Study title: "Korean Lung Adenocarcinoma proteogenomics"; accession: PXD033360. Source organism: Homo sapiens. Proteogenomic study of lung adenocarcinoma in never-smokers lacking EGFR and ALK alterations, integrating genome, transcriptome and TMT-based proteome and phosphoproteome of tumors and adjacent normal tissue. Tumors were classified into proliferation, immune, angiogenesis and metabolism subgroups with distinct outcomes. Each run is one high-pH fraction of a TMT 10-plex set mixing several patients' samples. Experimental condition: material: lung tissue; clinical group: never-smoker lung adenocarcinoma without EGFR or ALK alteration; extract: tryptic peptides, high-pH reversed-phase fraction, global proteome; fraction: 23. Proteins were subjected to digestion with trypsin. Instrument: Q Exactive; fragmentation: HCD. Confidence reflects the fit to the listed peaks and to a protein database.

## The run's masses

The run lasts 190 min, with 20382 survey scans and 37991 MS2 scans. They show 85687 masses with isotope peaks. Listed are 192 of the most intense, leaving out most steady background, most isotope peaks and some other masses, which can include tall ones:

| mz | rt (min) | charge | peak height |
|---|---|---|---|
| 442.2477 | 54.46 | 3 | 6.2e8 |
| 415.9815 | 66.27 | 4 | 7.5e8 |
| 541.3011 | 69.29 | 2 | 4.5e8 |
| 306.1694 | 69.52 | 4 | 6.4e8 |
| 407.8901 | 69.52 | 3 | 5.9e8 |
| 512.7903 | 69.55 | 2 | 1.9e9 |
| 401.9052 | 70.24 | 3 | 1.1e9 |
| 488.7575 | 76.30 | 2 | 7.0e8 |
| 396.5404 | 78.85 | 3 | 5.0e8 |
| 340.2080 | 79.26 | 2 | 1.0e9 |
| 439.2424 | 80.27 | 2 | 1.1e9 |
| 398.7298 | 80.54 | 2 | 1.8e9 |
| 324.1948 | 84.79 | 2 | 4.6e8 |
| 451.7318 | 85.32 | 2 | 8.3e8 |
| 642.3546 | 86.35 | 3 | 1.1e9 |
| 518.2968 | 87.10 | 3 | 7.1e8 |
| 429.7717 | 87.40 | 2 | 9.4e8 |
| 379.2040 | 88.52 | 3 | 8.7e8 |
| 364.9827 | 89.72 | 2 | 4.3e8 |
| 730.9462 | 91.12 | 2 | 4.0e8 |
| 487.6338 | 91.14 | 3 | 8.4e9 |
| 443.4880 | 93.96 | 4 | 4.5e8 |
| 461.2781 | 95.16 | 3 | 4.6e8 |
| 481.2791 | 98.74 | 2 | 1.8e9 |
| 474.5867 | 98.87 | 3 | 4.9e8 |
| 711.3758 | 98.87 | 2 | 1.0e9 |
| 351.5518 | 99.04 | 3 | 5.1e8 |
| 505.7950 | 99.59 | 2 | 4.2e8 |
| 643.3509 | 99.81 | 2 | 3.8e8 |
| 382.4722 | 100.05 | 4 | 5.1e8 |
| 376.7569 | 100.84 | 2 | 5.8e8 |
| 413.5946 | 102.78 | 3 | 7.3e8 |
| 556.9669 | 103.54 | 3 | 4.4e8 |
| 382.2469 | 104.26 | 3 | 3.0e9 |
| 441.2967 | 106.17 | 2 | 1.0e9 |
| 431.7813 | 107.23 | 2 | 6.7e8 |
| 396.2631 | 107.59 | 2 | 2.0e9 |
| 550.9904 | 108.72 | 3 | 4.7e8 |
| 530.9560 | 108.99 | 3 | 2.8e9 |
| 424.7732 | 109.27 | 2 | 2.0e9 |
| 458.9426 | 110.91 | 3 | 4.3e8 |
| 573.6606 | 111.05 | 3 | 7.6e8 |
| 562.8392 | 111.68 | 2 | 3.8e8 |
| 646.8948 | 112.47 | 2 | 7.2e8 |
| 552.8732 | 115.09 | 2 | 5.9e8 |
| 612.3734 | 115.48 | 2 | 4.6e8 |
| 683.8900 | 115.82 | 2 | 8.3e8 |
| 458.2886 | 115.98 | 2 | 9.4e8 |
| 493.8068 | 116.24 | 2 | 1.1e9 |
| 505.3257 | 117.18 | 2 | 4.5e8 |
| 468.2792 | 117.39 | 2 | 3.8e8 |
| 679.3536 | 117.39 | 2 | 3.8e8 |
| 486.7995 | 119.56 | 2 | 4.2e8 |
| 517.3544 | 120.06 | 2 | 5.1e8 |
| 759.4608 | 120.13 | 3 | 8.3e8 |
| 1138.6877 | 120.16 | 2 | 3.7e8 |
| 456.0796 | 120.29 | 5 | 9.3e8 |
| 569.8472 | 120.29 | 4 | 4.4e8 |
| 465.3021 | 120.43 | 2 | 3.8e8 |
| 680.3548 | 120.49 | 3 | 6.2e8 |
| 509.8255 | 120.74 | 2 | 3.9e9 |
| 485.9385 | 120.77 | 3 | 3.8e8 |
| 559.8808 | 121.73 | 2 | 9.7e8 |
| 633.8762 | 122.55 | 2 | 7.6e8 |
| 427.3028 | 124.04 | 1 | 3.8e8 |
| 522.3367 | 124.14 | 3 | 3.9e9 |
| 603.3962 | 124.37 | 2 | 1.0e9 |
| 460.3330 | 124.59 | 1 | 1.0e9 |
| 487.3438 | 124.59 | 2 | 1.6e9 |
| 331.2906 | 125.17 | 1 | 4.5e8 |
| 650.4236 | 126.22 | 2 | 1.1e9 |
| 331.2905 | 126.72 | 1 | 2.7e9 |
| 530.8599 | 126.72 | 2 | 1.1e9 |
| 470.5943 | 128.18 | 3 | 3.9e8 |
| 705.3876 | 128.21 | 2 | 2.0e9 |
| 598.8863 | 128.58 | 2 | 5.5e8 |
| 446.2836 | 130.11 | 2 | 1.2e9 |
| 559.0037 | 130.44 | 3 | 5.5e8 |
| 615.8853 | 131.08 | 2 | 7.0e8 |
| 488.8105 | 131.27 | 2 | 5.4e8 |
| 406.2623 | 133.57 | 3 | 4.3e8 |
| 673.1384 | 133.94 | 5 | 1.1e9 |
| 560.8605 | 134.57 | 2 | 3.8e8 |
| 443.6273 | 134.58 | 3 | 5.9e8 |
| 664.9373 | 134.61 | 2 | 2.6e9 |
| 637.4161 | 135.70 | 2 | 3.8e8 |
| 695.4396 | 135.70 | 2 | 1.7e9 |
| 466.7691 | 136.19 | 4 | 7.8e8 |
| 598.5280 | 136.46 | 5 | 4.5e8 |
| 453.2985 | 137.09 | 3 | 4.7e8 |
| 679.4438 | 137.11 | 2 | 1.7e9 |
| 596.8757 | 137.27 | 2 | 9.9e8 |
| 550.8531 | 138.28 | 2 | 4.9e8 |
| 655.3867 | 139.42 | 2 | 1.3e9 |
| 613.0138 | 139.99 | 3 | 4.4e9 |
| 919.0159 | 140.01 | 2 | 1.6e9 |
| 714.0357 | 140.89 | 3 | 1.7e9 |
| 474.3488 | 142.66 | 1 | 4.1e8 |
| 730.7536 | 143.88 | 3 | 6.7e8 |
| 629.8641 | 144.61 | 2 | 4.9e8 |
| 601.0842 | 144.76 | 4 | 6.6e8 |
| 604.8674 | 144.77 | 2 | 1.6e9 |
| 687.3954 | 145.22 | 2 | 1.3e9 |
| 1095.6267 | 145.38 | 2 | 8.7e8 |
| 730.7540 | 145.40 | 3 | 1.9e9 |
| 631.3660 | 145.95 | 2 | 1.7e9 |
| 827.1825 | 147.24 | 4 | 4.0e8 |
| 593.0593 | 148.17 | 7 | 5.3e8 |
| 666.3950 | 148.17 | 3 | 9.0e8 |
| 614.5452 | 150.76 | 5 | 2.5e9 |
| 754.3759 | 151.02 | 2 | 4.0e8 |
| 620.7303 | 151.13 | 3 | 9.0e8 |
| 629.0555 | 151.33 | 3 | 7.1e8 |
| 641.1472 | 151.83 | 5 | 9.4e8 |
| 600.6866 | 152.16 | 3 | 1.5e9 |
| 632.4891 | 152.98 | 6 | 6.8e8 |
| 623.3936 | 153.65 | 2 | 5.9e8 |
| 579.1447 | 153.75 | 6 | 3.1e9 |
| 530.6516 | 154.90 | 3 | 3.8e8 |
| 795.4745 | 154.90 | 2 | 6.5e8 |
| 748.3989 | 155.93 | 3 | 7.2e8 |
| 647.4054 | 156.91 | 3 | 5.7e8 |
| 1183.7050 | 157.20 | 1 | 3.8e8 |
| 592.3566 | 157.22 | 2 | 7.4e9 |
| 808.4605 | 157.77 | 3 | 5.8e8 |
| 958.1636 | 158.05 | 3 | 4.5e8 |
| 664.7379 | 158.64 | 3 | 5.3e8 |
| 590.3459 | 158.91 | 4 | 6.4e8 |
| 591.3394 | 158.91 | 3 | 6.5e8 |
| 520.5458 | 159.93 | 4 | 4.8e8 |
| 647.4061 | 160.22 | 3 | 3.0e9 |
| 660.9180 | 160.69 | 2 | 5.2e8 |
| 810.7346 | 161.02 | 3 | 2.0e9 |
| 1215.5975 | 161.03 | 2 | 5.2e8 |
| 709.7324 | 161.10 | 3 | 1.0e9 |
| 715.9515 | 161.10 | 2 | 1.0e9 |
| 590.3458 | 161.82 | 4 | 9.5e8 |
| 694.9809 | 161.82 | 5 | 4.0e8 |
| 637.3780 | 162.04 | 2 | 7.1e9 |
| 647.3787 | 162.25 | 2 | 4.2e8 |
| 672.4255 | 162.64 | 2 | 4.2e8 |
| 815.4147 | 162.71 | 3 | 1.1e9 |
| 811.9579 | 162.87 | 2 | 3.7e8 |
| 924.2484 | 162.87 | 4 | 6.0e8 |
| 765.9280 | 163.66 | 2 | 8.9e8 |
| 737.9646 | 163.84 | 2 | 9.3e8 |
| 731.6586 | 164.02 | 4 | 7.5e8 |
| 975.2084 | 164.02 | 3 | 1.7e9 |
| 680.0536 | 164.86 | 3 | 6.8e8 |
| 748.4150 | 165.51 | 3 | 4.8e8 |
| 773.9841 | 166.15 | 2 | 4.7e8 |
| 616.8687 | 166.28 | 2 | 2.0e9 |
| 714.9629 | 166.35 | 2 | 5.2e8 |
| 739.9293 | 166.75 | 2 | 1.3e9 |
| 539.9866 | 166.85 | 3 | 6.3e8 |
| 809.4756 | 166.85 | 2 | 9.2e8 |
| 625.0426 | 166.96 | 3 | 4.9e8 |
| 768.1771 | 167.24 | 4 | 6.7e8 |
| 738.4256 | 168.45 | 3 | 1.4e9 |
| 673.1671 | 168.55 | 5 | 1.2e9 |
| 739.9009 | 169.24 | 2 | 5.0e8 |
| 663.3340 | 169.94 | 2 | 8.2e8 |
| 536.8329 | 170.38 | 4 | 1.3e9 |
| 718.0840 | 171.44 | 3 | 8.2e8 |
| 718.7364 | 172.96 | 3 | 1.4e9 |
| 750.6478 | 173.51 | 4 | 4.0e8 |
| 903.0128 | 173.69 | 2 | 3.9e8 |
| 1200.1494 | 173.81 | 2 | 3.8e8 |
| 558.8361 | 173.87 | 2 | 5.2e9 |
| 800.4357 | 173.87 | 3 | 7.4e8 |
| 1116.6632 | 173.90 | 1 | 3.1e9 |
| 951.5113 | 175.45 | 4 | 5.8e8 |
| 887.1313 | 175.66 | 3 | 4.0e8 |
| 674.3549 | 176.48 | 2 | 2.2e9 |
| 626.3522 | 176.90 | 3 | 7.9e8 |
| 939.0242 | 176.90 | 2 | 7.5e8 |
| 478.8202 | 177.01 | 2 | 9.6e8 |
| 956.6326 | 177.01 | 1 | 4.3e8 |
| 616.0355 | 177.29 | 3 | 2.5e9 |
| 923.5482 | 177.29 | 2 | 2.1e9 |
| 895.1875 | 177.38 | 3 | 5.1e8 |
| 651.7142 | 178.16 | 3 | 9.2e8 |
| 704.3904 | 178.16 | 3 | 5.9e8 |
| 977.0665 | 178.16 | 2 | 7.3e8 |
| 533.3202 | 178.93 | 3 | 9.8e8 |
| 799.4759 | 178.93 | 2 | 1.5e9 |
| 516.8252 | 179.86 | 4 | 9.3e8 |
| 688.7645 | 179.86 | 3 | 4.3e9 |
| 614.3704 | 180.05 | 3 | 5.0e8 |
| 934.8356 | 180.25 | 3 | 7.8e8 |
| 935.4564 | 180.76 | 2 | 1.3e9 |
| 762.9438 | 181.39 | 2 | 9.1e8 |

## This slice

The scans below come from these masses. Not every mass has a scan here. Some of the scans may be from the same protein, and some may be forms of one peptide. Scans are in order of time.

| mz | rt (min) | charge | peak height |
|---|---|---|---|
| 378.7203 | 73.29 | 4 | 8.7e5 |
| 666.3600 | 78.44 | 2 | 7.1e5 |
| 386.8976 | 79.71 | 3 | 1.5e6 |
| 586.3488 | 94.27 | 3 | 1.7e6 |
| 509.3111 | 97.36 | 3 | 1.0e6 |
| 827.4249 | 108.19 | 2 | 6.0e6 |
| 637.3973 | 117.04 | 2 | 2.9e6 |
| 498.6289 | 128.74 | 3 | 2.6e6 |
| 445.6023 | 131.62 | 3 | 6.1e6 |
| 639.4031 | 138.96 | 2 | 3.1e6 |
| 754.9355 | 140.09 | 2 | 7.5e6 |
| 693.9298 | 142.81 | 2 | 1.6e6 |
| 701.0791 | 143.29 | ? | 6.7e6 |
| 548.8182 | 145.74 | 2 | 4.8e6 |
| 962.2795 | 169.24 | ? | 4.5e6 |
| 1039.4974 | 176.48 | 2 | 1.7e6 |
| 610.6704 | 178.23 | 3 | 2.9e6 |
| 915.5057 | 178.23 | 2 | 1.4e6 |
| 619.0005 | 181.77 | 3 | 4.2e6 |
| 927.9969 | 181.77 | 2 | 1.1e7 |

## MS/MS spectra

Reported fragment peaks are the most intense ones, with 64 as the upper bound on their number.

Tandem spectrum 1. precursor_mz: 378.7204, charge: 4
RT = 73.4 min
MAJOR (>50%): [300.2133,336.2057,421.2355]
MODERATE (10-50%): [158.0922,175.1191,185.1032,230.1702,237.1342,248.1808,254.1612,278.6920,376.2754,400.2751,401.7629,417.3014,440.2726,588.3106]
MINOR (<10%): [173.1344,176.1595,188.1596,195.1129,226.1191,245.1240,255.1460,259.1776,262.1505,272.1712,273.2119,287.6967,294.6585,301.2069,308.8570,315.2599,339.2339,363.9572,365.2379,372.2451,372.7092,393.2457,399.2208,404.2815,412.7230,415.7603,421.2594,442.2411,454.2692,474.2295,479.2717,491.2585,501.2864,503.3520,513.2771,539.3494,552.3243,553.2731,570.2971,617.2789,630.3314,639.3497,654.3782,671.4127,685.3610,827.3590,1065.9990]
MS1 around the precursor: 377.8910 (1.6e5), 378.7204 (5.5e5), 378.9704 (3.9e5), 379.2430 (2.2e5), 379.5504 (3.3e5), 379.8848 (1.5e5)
Top hit: [TMT6plex]-LGRDPRPQTSR
ID confidence: 0.99
Assignments: y1-NH3+ 158.0922; y1+ 175.1191; PQ internal 226.1191; intact tag 230.1702; y2-NH3+ 245.1240; PR internal 254.1612; y2+ 262.1505; b3++ 278.6920; y5++ 294.6585; b6+++ 308.8570; a1+ 315.2599; b4++ 336.2057; y6++ 372.7092; b2+ 400.2751; y7-NH3++ 412.7230; y7++ 421.2355; b6-NH3++ 454.2692; y4-NH3+ 474.2295; PRPQ internal 479.2717; y4+ 491.2585; b3-NH3+ 539.3494; y5-H2O+ 570.2971; y5+ 588.3106; b4-NH3+ 654.3782

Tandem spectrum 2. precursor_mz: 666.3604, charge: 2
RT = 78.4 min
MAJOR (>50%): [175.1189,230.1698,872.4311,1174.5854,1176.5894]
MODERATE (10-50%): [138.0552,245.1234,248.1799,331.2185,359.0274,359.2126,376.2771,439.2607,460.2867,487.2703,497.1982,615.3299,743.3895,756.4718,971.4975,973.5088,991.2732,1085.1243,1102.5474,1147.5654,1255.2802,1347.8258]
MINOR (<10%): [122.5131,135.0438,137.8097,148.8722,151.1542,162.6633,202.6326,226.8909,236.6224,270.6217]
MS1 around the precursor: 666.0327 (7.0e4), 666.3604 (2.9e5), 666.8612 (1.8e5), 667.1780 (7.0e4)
Top hit: [TMT6plex]-EQQQEVVSR
ID confidence: 0.99
Assignments: y1+ 175.1189; intact tag 230.1698; y2-NH3+ 245.1234; a1+ 331.2185; b1+ 359.2126; y4+ 460.2867; b2+ 487.2703; b3+ 615.3299; b4+ 743.3895; b5+ 872.4311; b6+ 971.4975; y8+ 973.5088

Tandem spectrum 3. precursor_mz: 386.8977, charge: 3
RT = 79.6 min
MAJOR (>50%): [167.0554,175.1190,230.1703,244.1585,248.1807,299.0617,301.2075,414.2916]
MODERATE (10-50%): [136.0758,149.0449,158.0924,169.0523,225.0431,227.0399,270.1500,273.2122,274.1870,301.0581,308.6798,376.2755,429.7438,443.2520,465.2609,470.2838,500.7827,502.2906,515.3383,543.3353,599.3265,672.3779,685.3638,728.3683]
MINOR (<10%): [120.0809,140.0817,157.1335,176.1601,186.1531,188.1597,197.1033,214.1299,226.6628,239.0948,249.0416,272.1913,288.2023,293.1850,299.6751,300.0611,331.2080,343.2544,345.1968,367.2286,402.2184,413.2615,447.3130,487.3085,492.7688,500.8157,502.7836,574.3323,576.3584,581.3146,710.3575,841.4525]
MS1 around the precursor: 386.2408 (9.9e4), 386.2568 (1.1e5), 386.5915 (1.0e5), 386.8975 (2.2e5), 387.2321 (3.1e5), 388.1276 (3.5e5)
Top hit: [TMT6plex]-ALEEGRVR
ID confidence: 0.98
Assignments: y1-NH3+ 158.0924; y1+ 175.1190; GR internal 214.1299; intact tag 230.1703; y4++ 244.1585; a1+ 273.2122; y2+ 274.1870; y5-H2O++ 299.6751; b1+ 301.2075; y5++ 308.6798; y3-NH3+ 413.2615; b2+ 414.2916; y7++ 429.7438; b6++ 443.2520; y4-NH3+ 470.2838; y4+ 487.3085; a3+ 515.3383; b3+ 543.3353; y5-NH3+ 599.3265; b4+ 672.3779; y6-NH3+ 728.3683; y7-NH3+ 841.4525

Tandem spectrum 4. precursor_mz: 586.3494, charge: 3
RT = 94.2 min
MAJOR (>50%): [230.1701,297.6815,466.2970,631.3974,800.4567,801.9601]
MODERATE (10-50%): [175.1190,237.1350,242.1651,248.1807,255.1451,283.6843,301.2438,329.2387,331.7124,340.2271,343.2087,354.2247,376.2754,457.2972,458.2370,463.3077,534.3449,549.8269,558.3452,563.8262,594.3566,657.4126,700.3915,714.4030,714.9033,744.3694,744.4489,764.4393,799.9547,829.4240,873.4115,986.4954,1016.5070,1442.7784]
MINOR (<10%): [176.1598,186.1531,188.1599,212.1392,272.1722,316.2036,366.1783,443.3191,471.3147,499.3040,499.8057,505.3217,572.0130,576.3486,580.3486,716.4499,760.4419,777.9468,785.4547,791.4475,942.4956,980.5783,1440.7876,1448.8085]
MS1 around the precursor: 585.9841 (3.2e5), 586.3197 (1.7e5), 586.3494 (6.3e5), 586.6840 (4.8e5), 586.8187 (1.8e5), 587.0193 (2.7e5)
Top hit: [TMT6plex]-VQTVSPREPASK[TMT6plex]
ID confidence: 0.99
Assignments: intact tag 230.1701; a1+ 301.2438; y4++ 316.2036; b1+ 329.2387; y1+ 376.2754; b2+ 457.2972; y2+ 463.3077; b7++ 499.3040; b7++ M+1 499.8057; y3+ 534.3449; b3+ 558.3452; b8++ 563.8262; parent-H2O+++ 580.3486; y4+ 631.3974; b4+ 657.4126; y11++ 714.9033; a5+ 716.4499; b5+ 744.4489; y5+ 760.4419; b7-NH3+ 980.5783

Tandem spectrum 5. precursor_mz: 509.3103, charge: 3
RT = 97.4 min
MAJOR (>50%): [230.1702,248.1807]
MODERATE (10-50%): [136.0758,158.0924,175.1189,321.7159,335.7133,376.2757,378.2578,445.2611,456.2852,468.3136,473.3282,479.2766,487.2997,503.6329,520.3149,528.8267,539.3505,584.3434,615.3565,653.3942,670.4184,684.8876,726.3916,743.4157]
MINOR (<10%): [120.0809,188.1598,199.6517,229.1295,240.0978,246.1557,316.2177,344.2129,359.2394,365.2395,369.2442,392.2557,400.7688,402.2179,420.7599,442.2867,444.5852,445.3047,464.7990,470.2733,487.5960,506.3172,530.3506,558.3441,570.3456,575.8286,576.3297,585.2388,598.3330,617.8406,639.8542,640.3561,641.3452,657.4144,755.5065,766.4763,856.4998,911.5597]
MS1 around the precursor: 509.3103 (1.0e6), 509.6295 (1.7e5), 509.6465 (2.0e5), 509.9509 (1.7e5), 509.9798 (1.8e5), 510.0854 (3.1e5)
Top hit: [TMT6plex]-RVANIQQQLAR
ID confidence: 0.99
Assignments: y1-NH3+ 158.0924; y1+ 175.1189; y2-NH3+ 229.1295; intact tag 230.1702; y2+ 246.1557; b4++ 335.7133; y3+ 359.2394; b5++ 392.2557; b6++ 456.2852; b2-NH3+ 468.3136; y4-NH3+ 470.2733; y4+ 487.2997; parent-NH3+++ 503.6329; b7++ 520.3149; b3-NH3+ 539.3505; b8-NH3++ 575.8286; b8-NH3++ M+1 576.3297; b8++ 584.3434; y5-NH3+ 598.3330; y5+ 615.3565; b4-NH3+ 653.3942; b4+ 670.4184; y6-NH3+ 726.3916; y6+ 743.4157; b5-NH3+ 766.4763; y7+ 856.4998; b6+ 911.5597

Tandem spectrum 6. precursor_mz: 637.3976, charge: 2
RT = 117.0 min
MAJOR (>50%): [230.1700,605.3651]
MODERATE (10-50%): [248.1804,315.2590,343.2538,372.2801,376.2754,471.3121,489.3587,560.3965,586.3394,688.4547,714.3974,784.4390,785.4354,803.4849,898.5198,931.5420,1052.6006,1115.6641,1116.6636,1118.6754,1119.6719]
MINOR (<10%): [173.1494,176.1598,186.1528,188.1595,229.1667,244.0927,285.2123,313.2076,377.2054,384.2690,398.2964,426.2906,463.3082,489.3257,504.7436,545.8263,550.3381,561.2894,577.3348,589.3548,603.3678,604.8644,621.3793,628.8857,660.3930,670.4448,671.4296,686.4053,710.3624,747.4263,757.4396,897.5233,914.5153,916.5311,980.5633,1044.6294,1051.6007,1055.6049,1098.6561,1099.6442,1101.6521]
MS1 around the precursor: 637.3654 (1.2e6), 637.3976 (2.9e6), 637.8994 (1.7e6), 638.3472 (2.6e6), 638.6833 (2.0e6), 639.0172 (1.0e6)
Top hit: [TMT6plex]-LQDQALK[TMT6plex]
ID confidence: 0.99
Assignments: intact tag 230.1700; a1+ 315.2590; b1+ 343.2538; y1+ 376.2754; b2+ 471.3121; y2+ 489.3587; y3+ 560.3965; b3+ 586.3394; parent-NH3++ 628.8857; y4-H2O+ 670.4448; y4-NH3+ 671.4296; a4+ 686.4053; y4+ 688.4547; b4+ 714.3974; a5+ 757.4396; b5+ 785.4354; y5+ 803.4849; b6+ 898.5198; y6-NH3+ 914.5153; y6+ 931.5420

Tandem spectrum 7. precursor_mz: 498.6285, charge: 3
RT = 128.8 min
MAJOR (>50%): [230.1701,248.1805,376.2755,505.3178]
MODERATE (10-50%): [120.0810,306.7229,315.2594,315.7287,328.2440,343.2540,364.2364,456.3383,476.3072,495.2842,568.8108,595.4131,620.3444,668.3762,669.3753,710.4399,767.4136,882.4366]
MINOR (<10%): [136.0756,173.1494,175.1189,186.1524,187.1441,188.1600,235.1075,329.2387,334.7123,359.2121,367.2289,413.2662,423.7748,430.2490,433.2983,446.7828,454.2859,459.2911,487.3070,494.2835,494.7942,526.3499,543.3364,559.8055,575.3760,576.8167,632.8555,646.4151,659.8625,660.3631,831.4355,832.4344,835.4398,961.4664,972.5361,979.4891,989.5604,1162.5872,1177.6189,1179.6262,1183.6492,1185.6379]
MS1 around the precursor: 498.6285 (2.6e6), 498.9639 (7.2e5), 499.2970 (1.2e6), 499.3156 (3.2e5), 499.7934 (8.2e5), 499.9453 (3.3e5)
Top hit: [TMT6plex]-LIRDFDEK[TMT6plex]
ID confidence: 0.99
Assignments: immonium F 120.0810; intact tag 230.1701; b3++ 306.7229; a1+ 315.2594; b1+ 343.2540; b4++ 364.2364; y1+ 376.2755; b2+ 456.3383; y2-H2O+ 487.3070; b6++ 495.2842; y2+ 505.3178; b7++ 559.8055; b3-NH3+ 595.4131; y3+ 620.3444; b4-NH3+ 710.4399; y4+ 767.4136; y5+ 882.4366; b6-NH3+ 972.5361; b6+ 989.5604

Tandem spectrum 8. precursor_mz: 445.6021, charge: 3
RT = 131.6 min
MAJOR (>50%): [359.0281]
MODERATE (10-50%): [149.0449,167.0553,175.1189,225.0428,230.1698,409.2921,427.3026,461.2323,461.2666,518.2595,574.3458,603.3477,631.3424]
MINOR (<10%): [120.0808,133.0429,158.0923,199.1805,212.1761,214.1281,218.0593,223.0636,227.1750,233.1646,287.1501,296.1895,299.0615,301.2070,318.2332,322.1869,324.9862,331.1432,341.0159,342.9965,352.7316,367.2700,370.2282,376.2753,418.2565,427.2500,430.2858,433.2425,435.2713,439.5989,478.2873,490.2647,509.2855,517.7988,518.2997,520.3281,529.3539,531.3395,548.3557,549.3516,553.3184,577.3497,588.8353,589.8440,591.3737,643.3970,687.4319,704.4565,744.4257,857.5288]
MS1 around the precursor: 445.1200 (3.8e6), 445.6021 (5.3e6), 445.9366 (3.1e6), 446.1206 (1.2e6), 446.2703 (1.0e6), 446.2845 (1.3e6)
Top hit: [TMT6plex]-AC[Carbamidomethyl]GLIIFRR
ID confidence: 0.99
Assignments: immonium F 120.0808; immonium C(cam) 133.0429; y1-NH3+ 158.0923; y1+ 175.1189; intact tag 230.1698; y4++ 296.1895; b1+ 301.2070; C[Carbamidomethyl]GL internal 331.1432; y5++ 352.7316; a2+ 433.2425; parent-H2O+++ 439.5989; b2+ 461.2323; y3+ 478.2873; a3+ 490.2647; y8-NH3++ 509.2855; y8++ 517.7988; b3+ 518.2595; y8++ M+1 518.2997; y4-NH3+ 574.3458; y4+ 591.3737; a4+ 603.3477; b4+ 631.3424; y5-NH3+ 687.4319; y5+ 704.4565; b5+ 744.4257; y7-NH3+ 857.5288

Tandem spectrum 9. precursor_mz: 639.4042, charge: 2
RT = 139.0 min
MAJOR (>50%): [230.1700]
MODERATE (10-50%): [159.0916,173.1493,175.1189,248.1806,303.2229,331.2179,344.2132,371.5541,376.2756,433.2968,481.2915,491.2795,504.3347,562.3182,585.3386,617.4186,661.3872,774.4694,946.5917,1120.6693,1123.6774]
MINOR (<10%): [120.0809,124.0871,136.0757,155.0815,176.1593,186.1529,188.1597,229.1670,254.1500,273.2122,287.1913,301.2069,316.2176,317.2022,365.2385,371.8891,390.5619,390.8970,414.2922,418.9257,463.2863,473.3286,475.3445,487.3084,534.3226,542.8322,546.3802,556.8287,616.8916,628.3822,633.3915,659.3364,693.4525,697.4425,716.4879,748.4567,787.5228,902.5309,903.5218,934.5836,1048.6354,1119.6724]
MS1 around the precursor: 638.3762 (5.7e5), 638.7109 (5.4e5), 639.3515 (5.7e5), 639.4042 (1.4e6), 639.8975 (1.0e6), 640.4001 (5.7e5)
Top hit: [TMT6plex]-NFAVLQK[TMT6plex]
ID confidence: 0.99
Assignments: immonium F 120.0809; intact tag 230.1700; a1+ 316.2176; b1+ 344.2132; y1+ 376.2756; a2+ 463.2863; y2-NH3+ 487.3084; b2+ 491.2795; y2+ 504.3347; a3+ 534.3226; b3+ 562.3182; y3+ 617.4186; a4+ 633.3915; b4+ 661.3872; y4+ 716.4879; b5+ 774.4694; y5+ 787.5228; b6+ 902.5309; y6+ 934.5836

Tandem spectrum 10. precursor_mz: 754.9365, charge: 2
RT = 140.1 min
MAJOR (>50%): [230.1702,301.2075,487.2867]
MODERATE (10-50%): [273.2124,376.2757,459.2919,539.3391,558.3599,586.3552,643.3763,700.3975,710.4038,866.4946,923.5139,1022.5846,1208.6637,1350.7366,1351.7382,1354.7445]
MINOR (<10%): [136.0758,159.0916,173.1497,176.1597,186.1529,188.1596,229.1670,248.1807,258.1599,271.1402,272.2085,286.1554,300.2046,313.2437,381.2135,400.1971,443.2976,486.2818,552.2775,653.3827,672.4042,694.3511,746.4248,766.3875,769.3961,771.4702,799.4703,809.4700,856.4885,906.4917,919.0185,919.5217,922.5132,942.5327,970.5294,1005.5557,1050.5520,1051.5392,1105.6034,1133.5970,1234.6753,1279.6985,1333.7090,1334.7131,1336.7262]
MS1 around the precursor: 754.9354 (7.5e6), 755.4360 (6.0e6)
Top hit: [TMT6plex]-AWVGGVGNYK[TMT6plex]
ID confidence: 0.99
Assignments: immonium Y 136.0758; immonium W 159.0916; intact tag 230.1702; WV-CO internal 258.1599; VGN internal 271.1402; a1+ 273.2124; WV internal 286.1554; b1+ 301.2075; y1+ 376.2757; WVGG internal 400.1971; a2+ 459.2919; b2+ 487.2867; y2+ 539.3391; a3+ 558.3599; b3+ 586.3552; b4+ 643.3763; y3+ 653.3827; a5+ 672.4042; b5+ 700.3975; y4+ 710.4038; parent-NH3++ 746.4248; a6+ 771.4702; b6+ 799.4703; y5+ 809.4700; b7+ 856.4885; y6+ 866.4946; y7-NH3+ 906.4917; y7+ 923.5139; a8+ 942.5327; b8+ 970.5294; y8-NH3+ 1005.5557; y8+ 1022.5846; a9+ 1105.6034; b9+ 1133.5970; y9+ 1208.6637

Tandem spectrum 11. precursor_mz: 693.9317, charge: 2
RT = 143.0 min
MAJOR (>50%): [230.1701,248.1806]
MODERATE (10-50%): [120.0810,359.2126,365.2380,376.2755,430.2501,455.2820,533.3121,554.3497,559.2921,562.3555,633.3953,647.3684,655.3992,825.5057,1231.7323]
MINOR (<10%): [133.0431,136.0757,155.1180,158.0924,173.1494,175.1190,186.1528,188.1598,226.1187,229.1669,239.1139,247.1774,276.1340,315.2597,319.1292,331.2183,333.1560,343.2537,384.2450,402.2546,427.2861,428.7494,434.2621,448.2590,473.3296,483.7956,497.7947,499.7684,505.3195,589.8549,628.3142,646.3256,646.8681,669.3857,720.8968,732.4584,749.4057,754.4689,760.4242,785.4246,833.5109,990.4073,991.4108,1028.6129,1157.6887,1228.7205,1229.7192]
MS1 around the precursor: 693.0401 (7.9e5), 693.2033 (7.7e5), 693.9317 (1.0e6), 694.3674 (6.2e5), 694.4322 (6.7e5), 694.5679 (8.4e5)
Top hit: [TMT6plex]-PGAVTVAWK[TMT6plex]
ID confidence: 0.99
Assignments: intact tag 230.1701; y1+ 376.2755; b2+ 384.2450; a3+ 427.2861; b3+ 455.2820; b4+ 554.3497; y2+ 562.3555; y3+ 633.3953; b5+ 655.3992; y4+ 732.4584; b6+ 754.4689; b7+ 825.5057; y5+ 833.5109

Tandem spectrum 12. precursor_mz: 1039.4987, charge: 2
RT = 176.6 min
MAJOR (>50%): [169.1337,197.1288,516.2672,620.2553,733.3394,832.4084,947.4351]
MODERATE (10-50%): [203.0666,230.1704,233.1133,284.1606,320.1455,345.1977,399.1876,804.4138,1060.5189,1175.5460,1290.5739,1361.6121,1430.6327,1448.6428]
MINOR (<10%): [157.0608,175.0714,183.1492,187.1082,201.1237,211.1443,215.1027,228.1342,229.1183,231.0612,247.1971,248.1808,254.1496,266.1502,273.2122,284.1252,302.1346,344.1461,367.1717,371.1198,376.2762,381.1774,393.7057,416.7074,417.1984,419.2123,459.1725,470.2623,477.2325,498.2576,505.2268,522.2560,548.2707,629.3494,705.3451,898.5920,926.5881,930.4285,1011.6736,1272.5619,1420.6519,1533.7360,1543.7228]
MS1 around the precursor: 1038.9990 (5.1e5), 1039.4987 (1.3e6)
Top hit: [TMT6plex]-DC[Carbamidomethyl]DLVDLDDASLPVSDV at M+1
ID confidence: 0.99
Assignments: PV-CO internal 169.1337; SD-CO internal 175.0714; LP-CO internal 183.1492; VS internal 187.1082; PV internal 197.1288; SL internal 201.1237; SD internal 203.0666; LP internal 211.1443; y2-H2O+ 215.1027; DL internal 229.1183; intact tag 230.1704; DD internal 231.0612; y2+ 233.1133; PVS-H2O internal 266.1502; PVS internal 284.1606; y3-H2O+ 302.1346; y3+ 320.1455; DLD internal 344.1461; b1+ 345.1977; PVSD internal 399.1876; y4+ 419.2123; DLDD internal 459.1725; a2+ 477.2325; y5-H2O+ 498.2576; b2+ 505.2268; y5+ 516.2672; b3+ 620.2553; y6+ 629.3494; a4+ 705.3451; b4+ 733.3394; a5+ 804.4138; b5+ 832.4084; b6+ 947.4351; b7+ 1060.5189; b8+ 1175.5460; b9-H2O+ 1272.5619; b9+ 1290.5739; b10+ 1361.6121; a11+ 1420.6519; b11-H2O+ 1430.6327; b11+ 1448.6428; b12-H2O+ 1543.7228

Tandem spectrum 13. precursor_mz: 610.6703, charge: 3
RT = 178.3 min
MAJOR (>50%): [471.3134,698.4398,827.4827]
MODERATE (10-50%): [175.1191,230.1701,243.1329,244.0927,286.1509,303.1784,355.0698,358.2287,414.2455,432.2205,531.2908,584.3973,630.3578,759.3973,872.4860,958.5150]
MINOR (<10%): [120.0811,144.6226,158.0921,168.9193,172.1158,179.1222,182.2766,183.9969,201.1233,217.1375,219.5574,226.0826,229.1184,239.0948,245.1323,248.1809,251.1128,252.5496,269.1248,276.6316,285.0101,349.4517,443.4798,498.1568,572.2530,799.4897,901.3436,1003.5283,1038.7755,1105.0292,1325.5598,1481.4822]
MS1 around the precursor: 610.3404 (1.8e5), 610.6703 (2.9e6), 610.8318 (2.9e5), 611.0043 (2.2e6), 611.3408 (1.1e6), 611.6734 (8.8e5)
Top hit: [TMT6plex]-QILNEMLEVVEQR
ID confidence: 0.99
Assignments: y1-NH3+ 158.0921; y1+ 175.1191; EV-CO internal 201.1233; ML-CO internal 217.1375; NE-H2O internal 226.0826; EV internal 229.1184; intact tag 230.1701; LE internal 243.1329; NE internal 244.0927; ML internal 245.1323; y2-NH3+ 286.1509; y2+ 303.1784; b1+ 358.2287; y3+ 432.2205; b2+ 471.3134; y4+ 531.2908; b3+ 584.3973; y5+ 630.3578; b4+ 698.4398; y6+ 759.3973; a5+ 799.4897; b5+ 827.4827; y7+ 872.4860; b6+ 958.5150; y8+ 1003.5283

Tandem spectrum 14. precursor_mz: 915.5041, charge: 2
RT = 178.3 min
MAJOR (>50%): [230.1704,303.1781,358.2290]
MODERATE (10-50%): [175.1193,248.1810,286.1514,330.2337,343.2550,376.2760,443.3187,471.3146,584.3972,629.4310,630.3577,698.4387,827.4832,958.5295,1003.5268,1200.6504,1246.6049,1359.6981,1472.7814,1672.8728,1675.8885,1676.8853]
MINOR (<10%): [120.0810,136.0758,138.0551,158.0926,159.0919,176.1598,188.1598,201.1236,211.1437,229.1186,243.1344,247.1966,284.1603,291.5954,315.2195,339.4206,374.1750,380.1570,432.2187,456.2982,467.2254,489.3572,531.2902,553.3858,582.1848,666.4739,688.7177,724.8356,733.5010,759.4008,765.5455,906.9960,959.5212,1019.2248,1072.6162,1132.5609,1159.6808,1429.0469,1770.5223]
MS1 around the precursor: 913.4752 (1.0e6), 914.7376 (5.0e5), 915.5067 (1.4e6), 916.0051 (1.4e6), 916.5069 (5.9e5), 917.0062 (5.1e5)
The same neutral mass as scan 13, in a different charge state and at about the same time. Shared peaks include that scan's b6+, y1+, y2+, y3+, y4+, y5+, y6+ and y8+.
Top hit: [TMT6plex]-QILNEMLEVVEQR
ID confidence: 0.99
Assignments: y1-NH3+ 158.0926; y1+ 175.1193; EV-CO internal 201.1236; EV internal 229.1186; intact tag 230.1704; LE internal 243.1344; y2-NH3+ 286.1514; y2+ 303.1781; a1+ 330.2337; b1+ 358.2290; EML internal 374.1750; y3+ 432.2187; a2+ 443.3187; b2+ 471.3146; y4+ 531.2902; b3+ 584.3972; y5+ 630.3577; b4+ 698.4387; y6+ 759.4008; b5+ 827.4832; parent-NH3++ 906.9960; b6+ 958.5295; y8+ 1003.5268; y9+ 1132.5609; b8+ 1200.6504; y10+ 1246.6049; y11+ 1359.6981; y12+ 1472.7814

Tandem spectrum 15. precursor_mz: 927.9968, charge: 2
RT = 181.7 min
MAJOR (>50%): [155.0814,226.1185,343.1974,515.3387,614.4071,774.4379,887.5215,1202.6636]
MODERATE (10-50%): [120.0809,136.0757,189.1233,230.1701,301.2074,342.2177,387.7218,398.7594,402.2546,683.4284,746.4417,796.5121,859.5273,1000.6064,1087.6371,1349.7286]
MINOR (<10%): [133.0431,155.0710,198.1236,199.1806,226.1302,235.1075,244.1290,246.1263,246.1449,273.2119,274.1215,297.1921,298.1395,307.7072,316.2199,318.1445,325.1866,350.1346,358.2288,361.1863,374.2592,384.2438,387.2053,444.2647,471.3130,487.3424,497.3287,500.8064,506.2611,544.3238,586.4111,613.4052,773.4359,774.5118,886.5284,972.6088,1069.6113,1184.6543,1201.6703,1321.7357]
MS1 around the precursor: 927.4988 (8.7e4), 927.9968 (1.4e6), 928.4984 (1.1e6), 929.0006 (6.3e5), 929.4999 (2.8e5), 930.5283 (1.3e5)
Top hit: [TMT6plex]-ATLVC[Carbamidomethyl]LISDFYPGAV
ID confidence: 0.99
Assignments: immonium F 120.0809; immonium C(cam) 133.0431; immonium Y 136.0757; PG internal 155.0814; y2+ 189.1233; PGA internal 226.1185; intact tag 230.1701; C[Carbamidomethyl]L-CO internal 246.1263; y3+ 246.1449; a1+ 273.2119; C[Carbamidomethyl]L internal 274.1215; b1+ 301.2074; YPG internal 318.1445; y4-H2O+ 325.1866; y4+ 343.1974; SDF internal 350.1346; a2+ 374.2592; b2-H2O+ 384.2438; C[Carbamidomethyl]LI internal 387.2053; b2+ 402.2546; a3+ 487.3424; b3-H2O+ 497.3287; y5+ 506.2611; b3+ 515.3387; a4+ 586.4111; b4+ 614.4071; a5+ 746.4417; b5+ 774.4379; a6+ 859.5273; b6+ 887.5215; a7+ 972.6088; b7+ 1000.6064; b8+ 1087.6371; b9-H2O+ 1184.6543; b9+ 1202.6636; a10+ 1321.7357; b10+ 1349.7286

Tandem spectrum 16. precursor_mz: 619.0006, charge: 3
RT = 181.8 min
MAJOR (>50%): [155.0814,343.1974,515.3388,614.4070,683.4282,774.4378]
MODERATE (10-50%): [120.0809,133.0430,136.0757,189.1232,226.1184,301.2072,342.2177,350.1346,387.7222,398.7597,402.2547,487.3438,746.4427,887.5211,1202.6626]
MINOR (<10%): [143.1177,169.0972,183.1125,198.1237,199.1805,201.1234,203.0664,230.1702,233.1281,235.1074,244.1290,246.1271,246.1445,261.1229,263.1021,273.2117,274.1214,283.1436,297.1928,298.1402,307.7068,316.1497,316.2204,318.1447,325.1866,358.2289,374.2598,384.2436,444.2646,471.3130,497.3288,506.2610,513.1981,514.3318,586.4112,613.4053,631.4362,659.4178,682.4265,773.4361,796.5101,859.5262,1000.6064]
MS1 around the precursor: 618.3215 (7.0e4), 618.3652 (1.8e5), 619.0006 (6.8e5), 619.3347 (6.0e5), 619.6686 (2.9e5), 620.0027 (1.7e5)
Same neutral mass as scan 15, in a different charge state and at about the same time. The peaks in common include scan 15's b5+, b6+, b7+, b9+, y2+, y3+, y4+ and y5+.
Top hit: [TMT6plex]-ATLVC[Carbamidomethyl]LISDFYPGAV
ID confidence: 0.99
Assignments: immonium F 120.0809; immonium C(cam) 133.0430; immonium Y 136.0757; PG internal 155.0814; IS-H2O internal 183.1125; y2+ 189.1232; IS internal 201.1234; SD internal 203.0664; PGA internal 226.1184; intact tag 230.1702; YP-CO internal 233.1281; DF-CO internal 235.1074; C[Carbamidomethyl]L-CO internal 246.1271; y3+ 246.1445; YP internal 261.1229; DF internal 263.1021; a1+ 273.2117; C[Carbamidomethyl]L internal 274.1214; ISD-H2O internal 298.1402; b1+ 301.2072; ISD internal 316.1497; YPG internal 318.1447; y4-H2O+ 325.1866; y4+ 343.1974; SDF internal 350.1346; a2+ 374.2598; b2-H2O+ 384.2436; b2+ 402.2547; a3+ 487.3438; b3-H2O+ 497.3288; y5+ 506.2610; SDFY internal 513.1981; b3+ 515.3388; a4+ 586.4112; b4+ 614.4070; a5+ 746.4427; b5+ 774.4378; a6+ 859.5262; b6+ 887.5211; b7+ 1000.6064; b9+ 1202.6626

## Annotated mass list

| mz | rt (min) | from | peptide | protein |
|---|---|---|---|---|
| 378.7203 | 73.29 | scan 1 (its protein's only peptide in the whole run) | [TMT6plex]-LGRDPRPQTSR | ZBTB2 (rests on one peptide) |
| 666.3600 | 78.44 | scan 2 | [TMT6plex]-EQQQEVVSR | DBNL |
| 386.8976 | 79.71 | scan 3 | [TMT6plex]-ALEEGRVR | BCAT2 |
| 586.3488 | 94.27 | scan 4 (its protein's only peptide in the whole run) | [TMT6plex]-VQTVSPREPASK[TMT6plex] | PLEKHA1 (rests on one peptide) |
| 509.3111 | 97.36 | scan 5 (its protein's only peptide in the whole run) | [TMT6plex]-RVANIQQQLAR | WWC3 (rests on one peptide) |
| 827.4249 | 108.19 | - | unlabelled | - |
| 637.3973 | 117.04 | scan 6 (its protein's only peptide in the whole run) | [TMT6plex]-LQDQALK[TMT6plex] | SEPTIN4 (rests on one peptide) |
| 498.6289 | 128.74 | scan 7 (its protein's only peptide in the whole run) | [TMT6plex]-LIRDFDEK[TMT6plex] | VTI1B (rests on one peptide) |
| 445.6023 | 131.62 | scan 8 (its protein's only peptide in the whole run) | [TMT6plex]-AC[Carbamidomethyl]GLIIFRR | NUDT2 (rests on one peptide) |
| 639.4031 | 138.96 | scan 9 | [TMT6plex]-NFAVLQK[TMT6plex] | CLUH |
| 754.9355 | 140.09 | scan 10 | [TMT6plex]-AWVGGVGNYK[TMT6plex] | BCAT2 |
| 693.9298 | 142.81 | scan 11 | [TMT6plex]-PGAVTVAWK[TMT6plex] | Immunoglobulin lambda-1 light chain (P0DOX8) (or a close relative) |
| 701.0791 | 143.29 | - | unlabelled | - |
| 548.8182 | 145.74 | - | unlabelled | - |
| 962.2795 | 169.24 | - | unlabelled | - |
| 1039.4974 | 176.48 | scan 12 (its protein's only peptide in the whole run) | [TMT6plex]-DC[Carbamidomethyl]DLVDLDDASLPVSDV at M+1 | PLEKHA1 (rests on one peptide) |
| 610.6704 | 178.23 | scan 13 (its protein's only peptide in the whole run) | [TMT6plex]-QILNEMLEVVEQR | MICAL3 (rests on one peptide) |
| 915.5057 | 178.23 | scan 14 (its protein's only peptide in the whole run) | [TMT6plex]-QILNEMLEVVEQR | MICAL3 (rests on one peptide) |
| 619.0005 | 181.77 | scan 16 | [TMT6plex]-ATLVC[Carbamidomethyl]LISDFYPGAV | Immunoglobulin lambda-1 light chain (P0DOX8) (or a close relative) |
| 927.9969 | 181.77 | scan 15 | [TMT6plex]-ATLVC[Carbamidomethyl]LISDFYPGAV | Immunoglobulin lambda-1 light chain (P0DOX8) (or a close relative) |

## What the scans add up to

- Scans 3 and 10: 2 peptides of Branched-chain-amino-acid aminotransferase, mitochondrial (BCAT2, O15382). These scans cover residues 220-229 and 326-333 of its 392 residues.
- Scans 4 and 12: 2 peptides of Pleckstrin homology domain-containing family A member 1 (PLEKHA1, Q9HB21). These scans cover residues 358-369 and 388-404 of its 404 residues.
- Scans 11, 15 and 16: 2 peptides of Immunoglobulin lambda-1 light chain (P0DOX8). These scans cover residues 134-153 of its 216 residues. Each could also come from a close relative.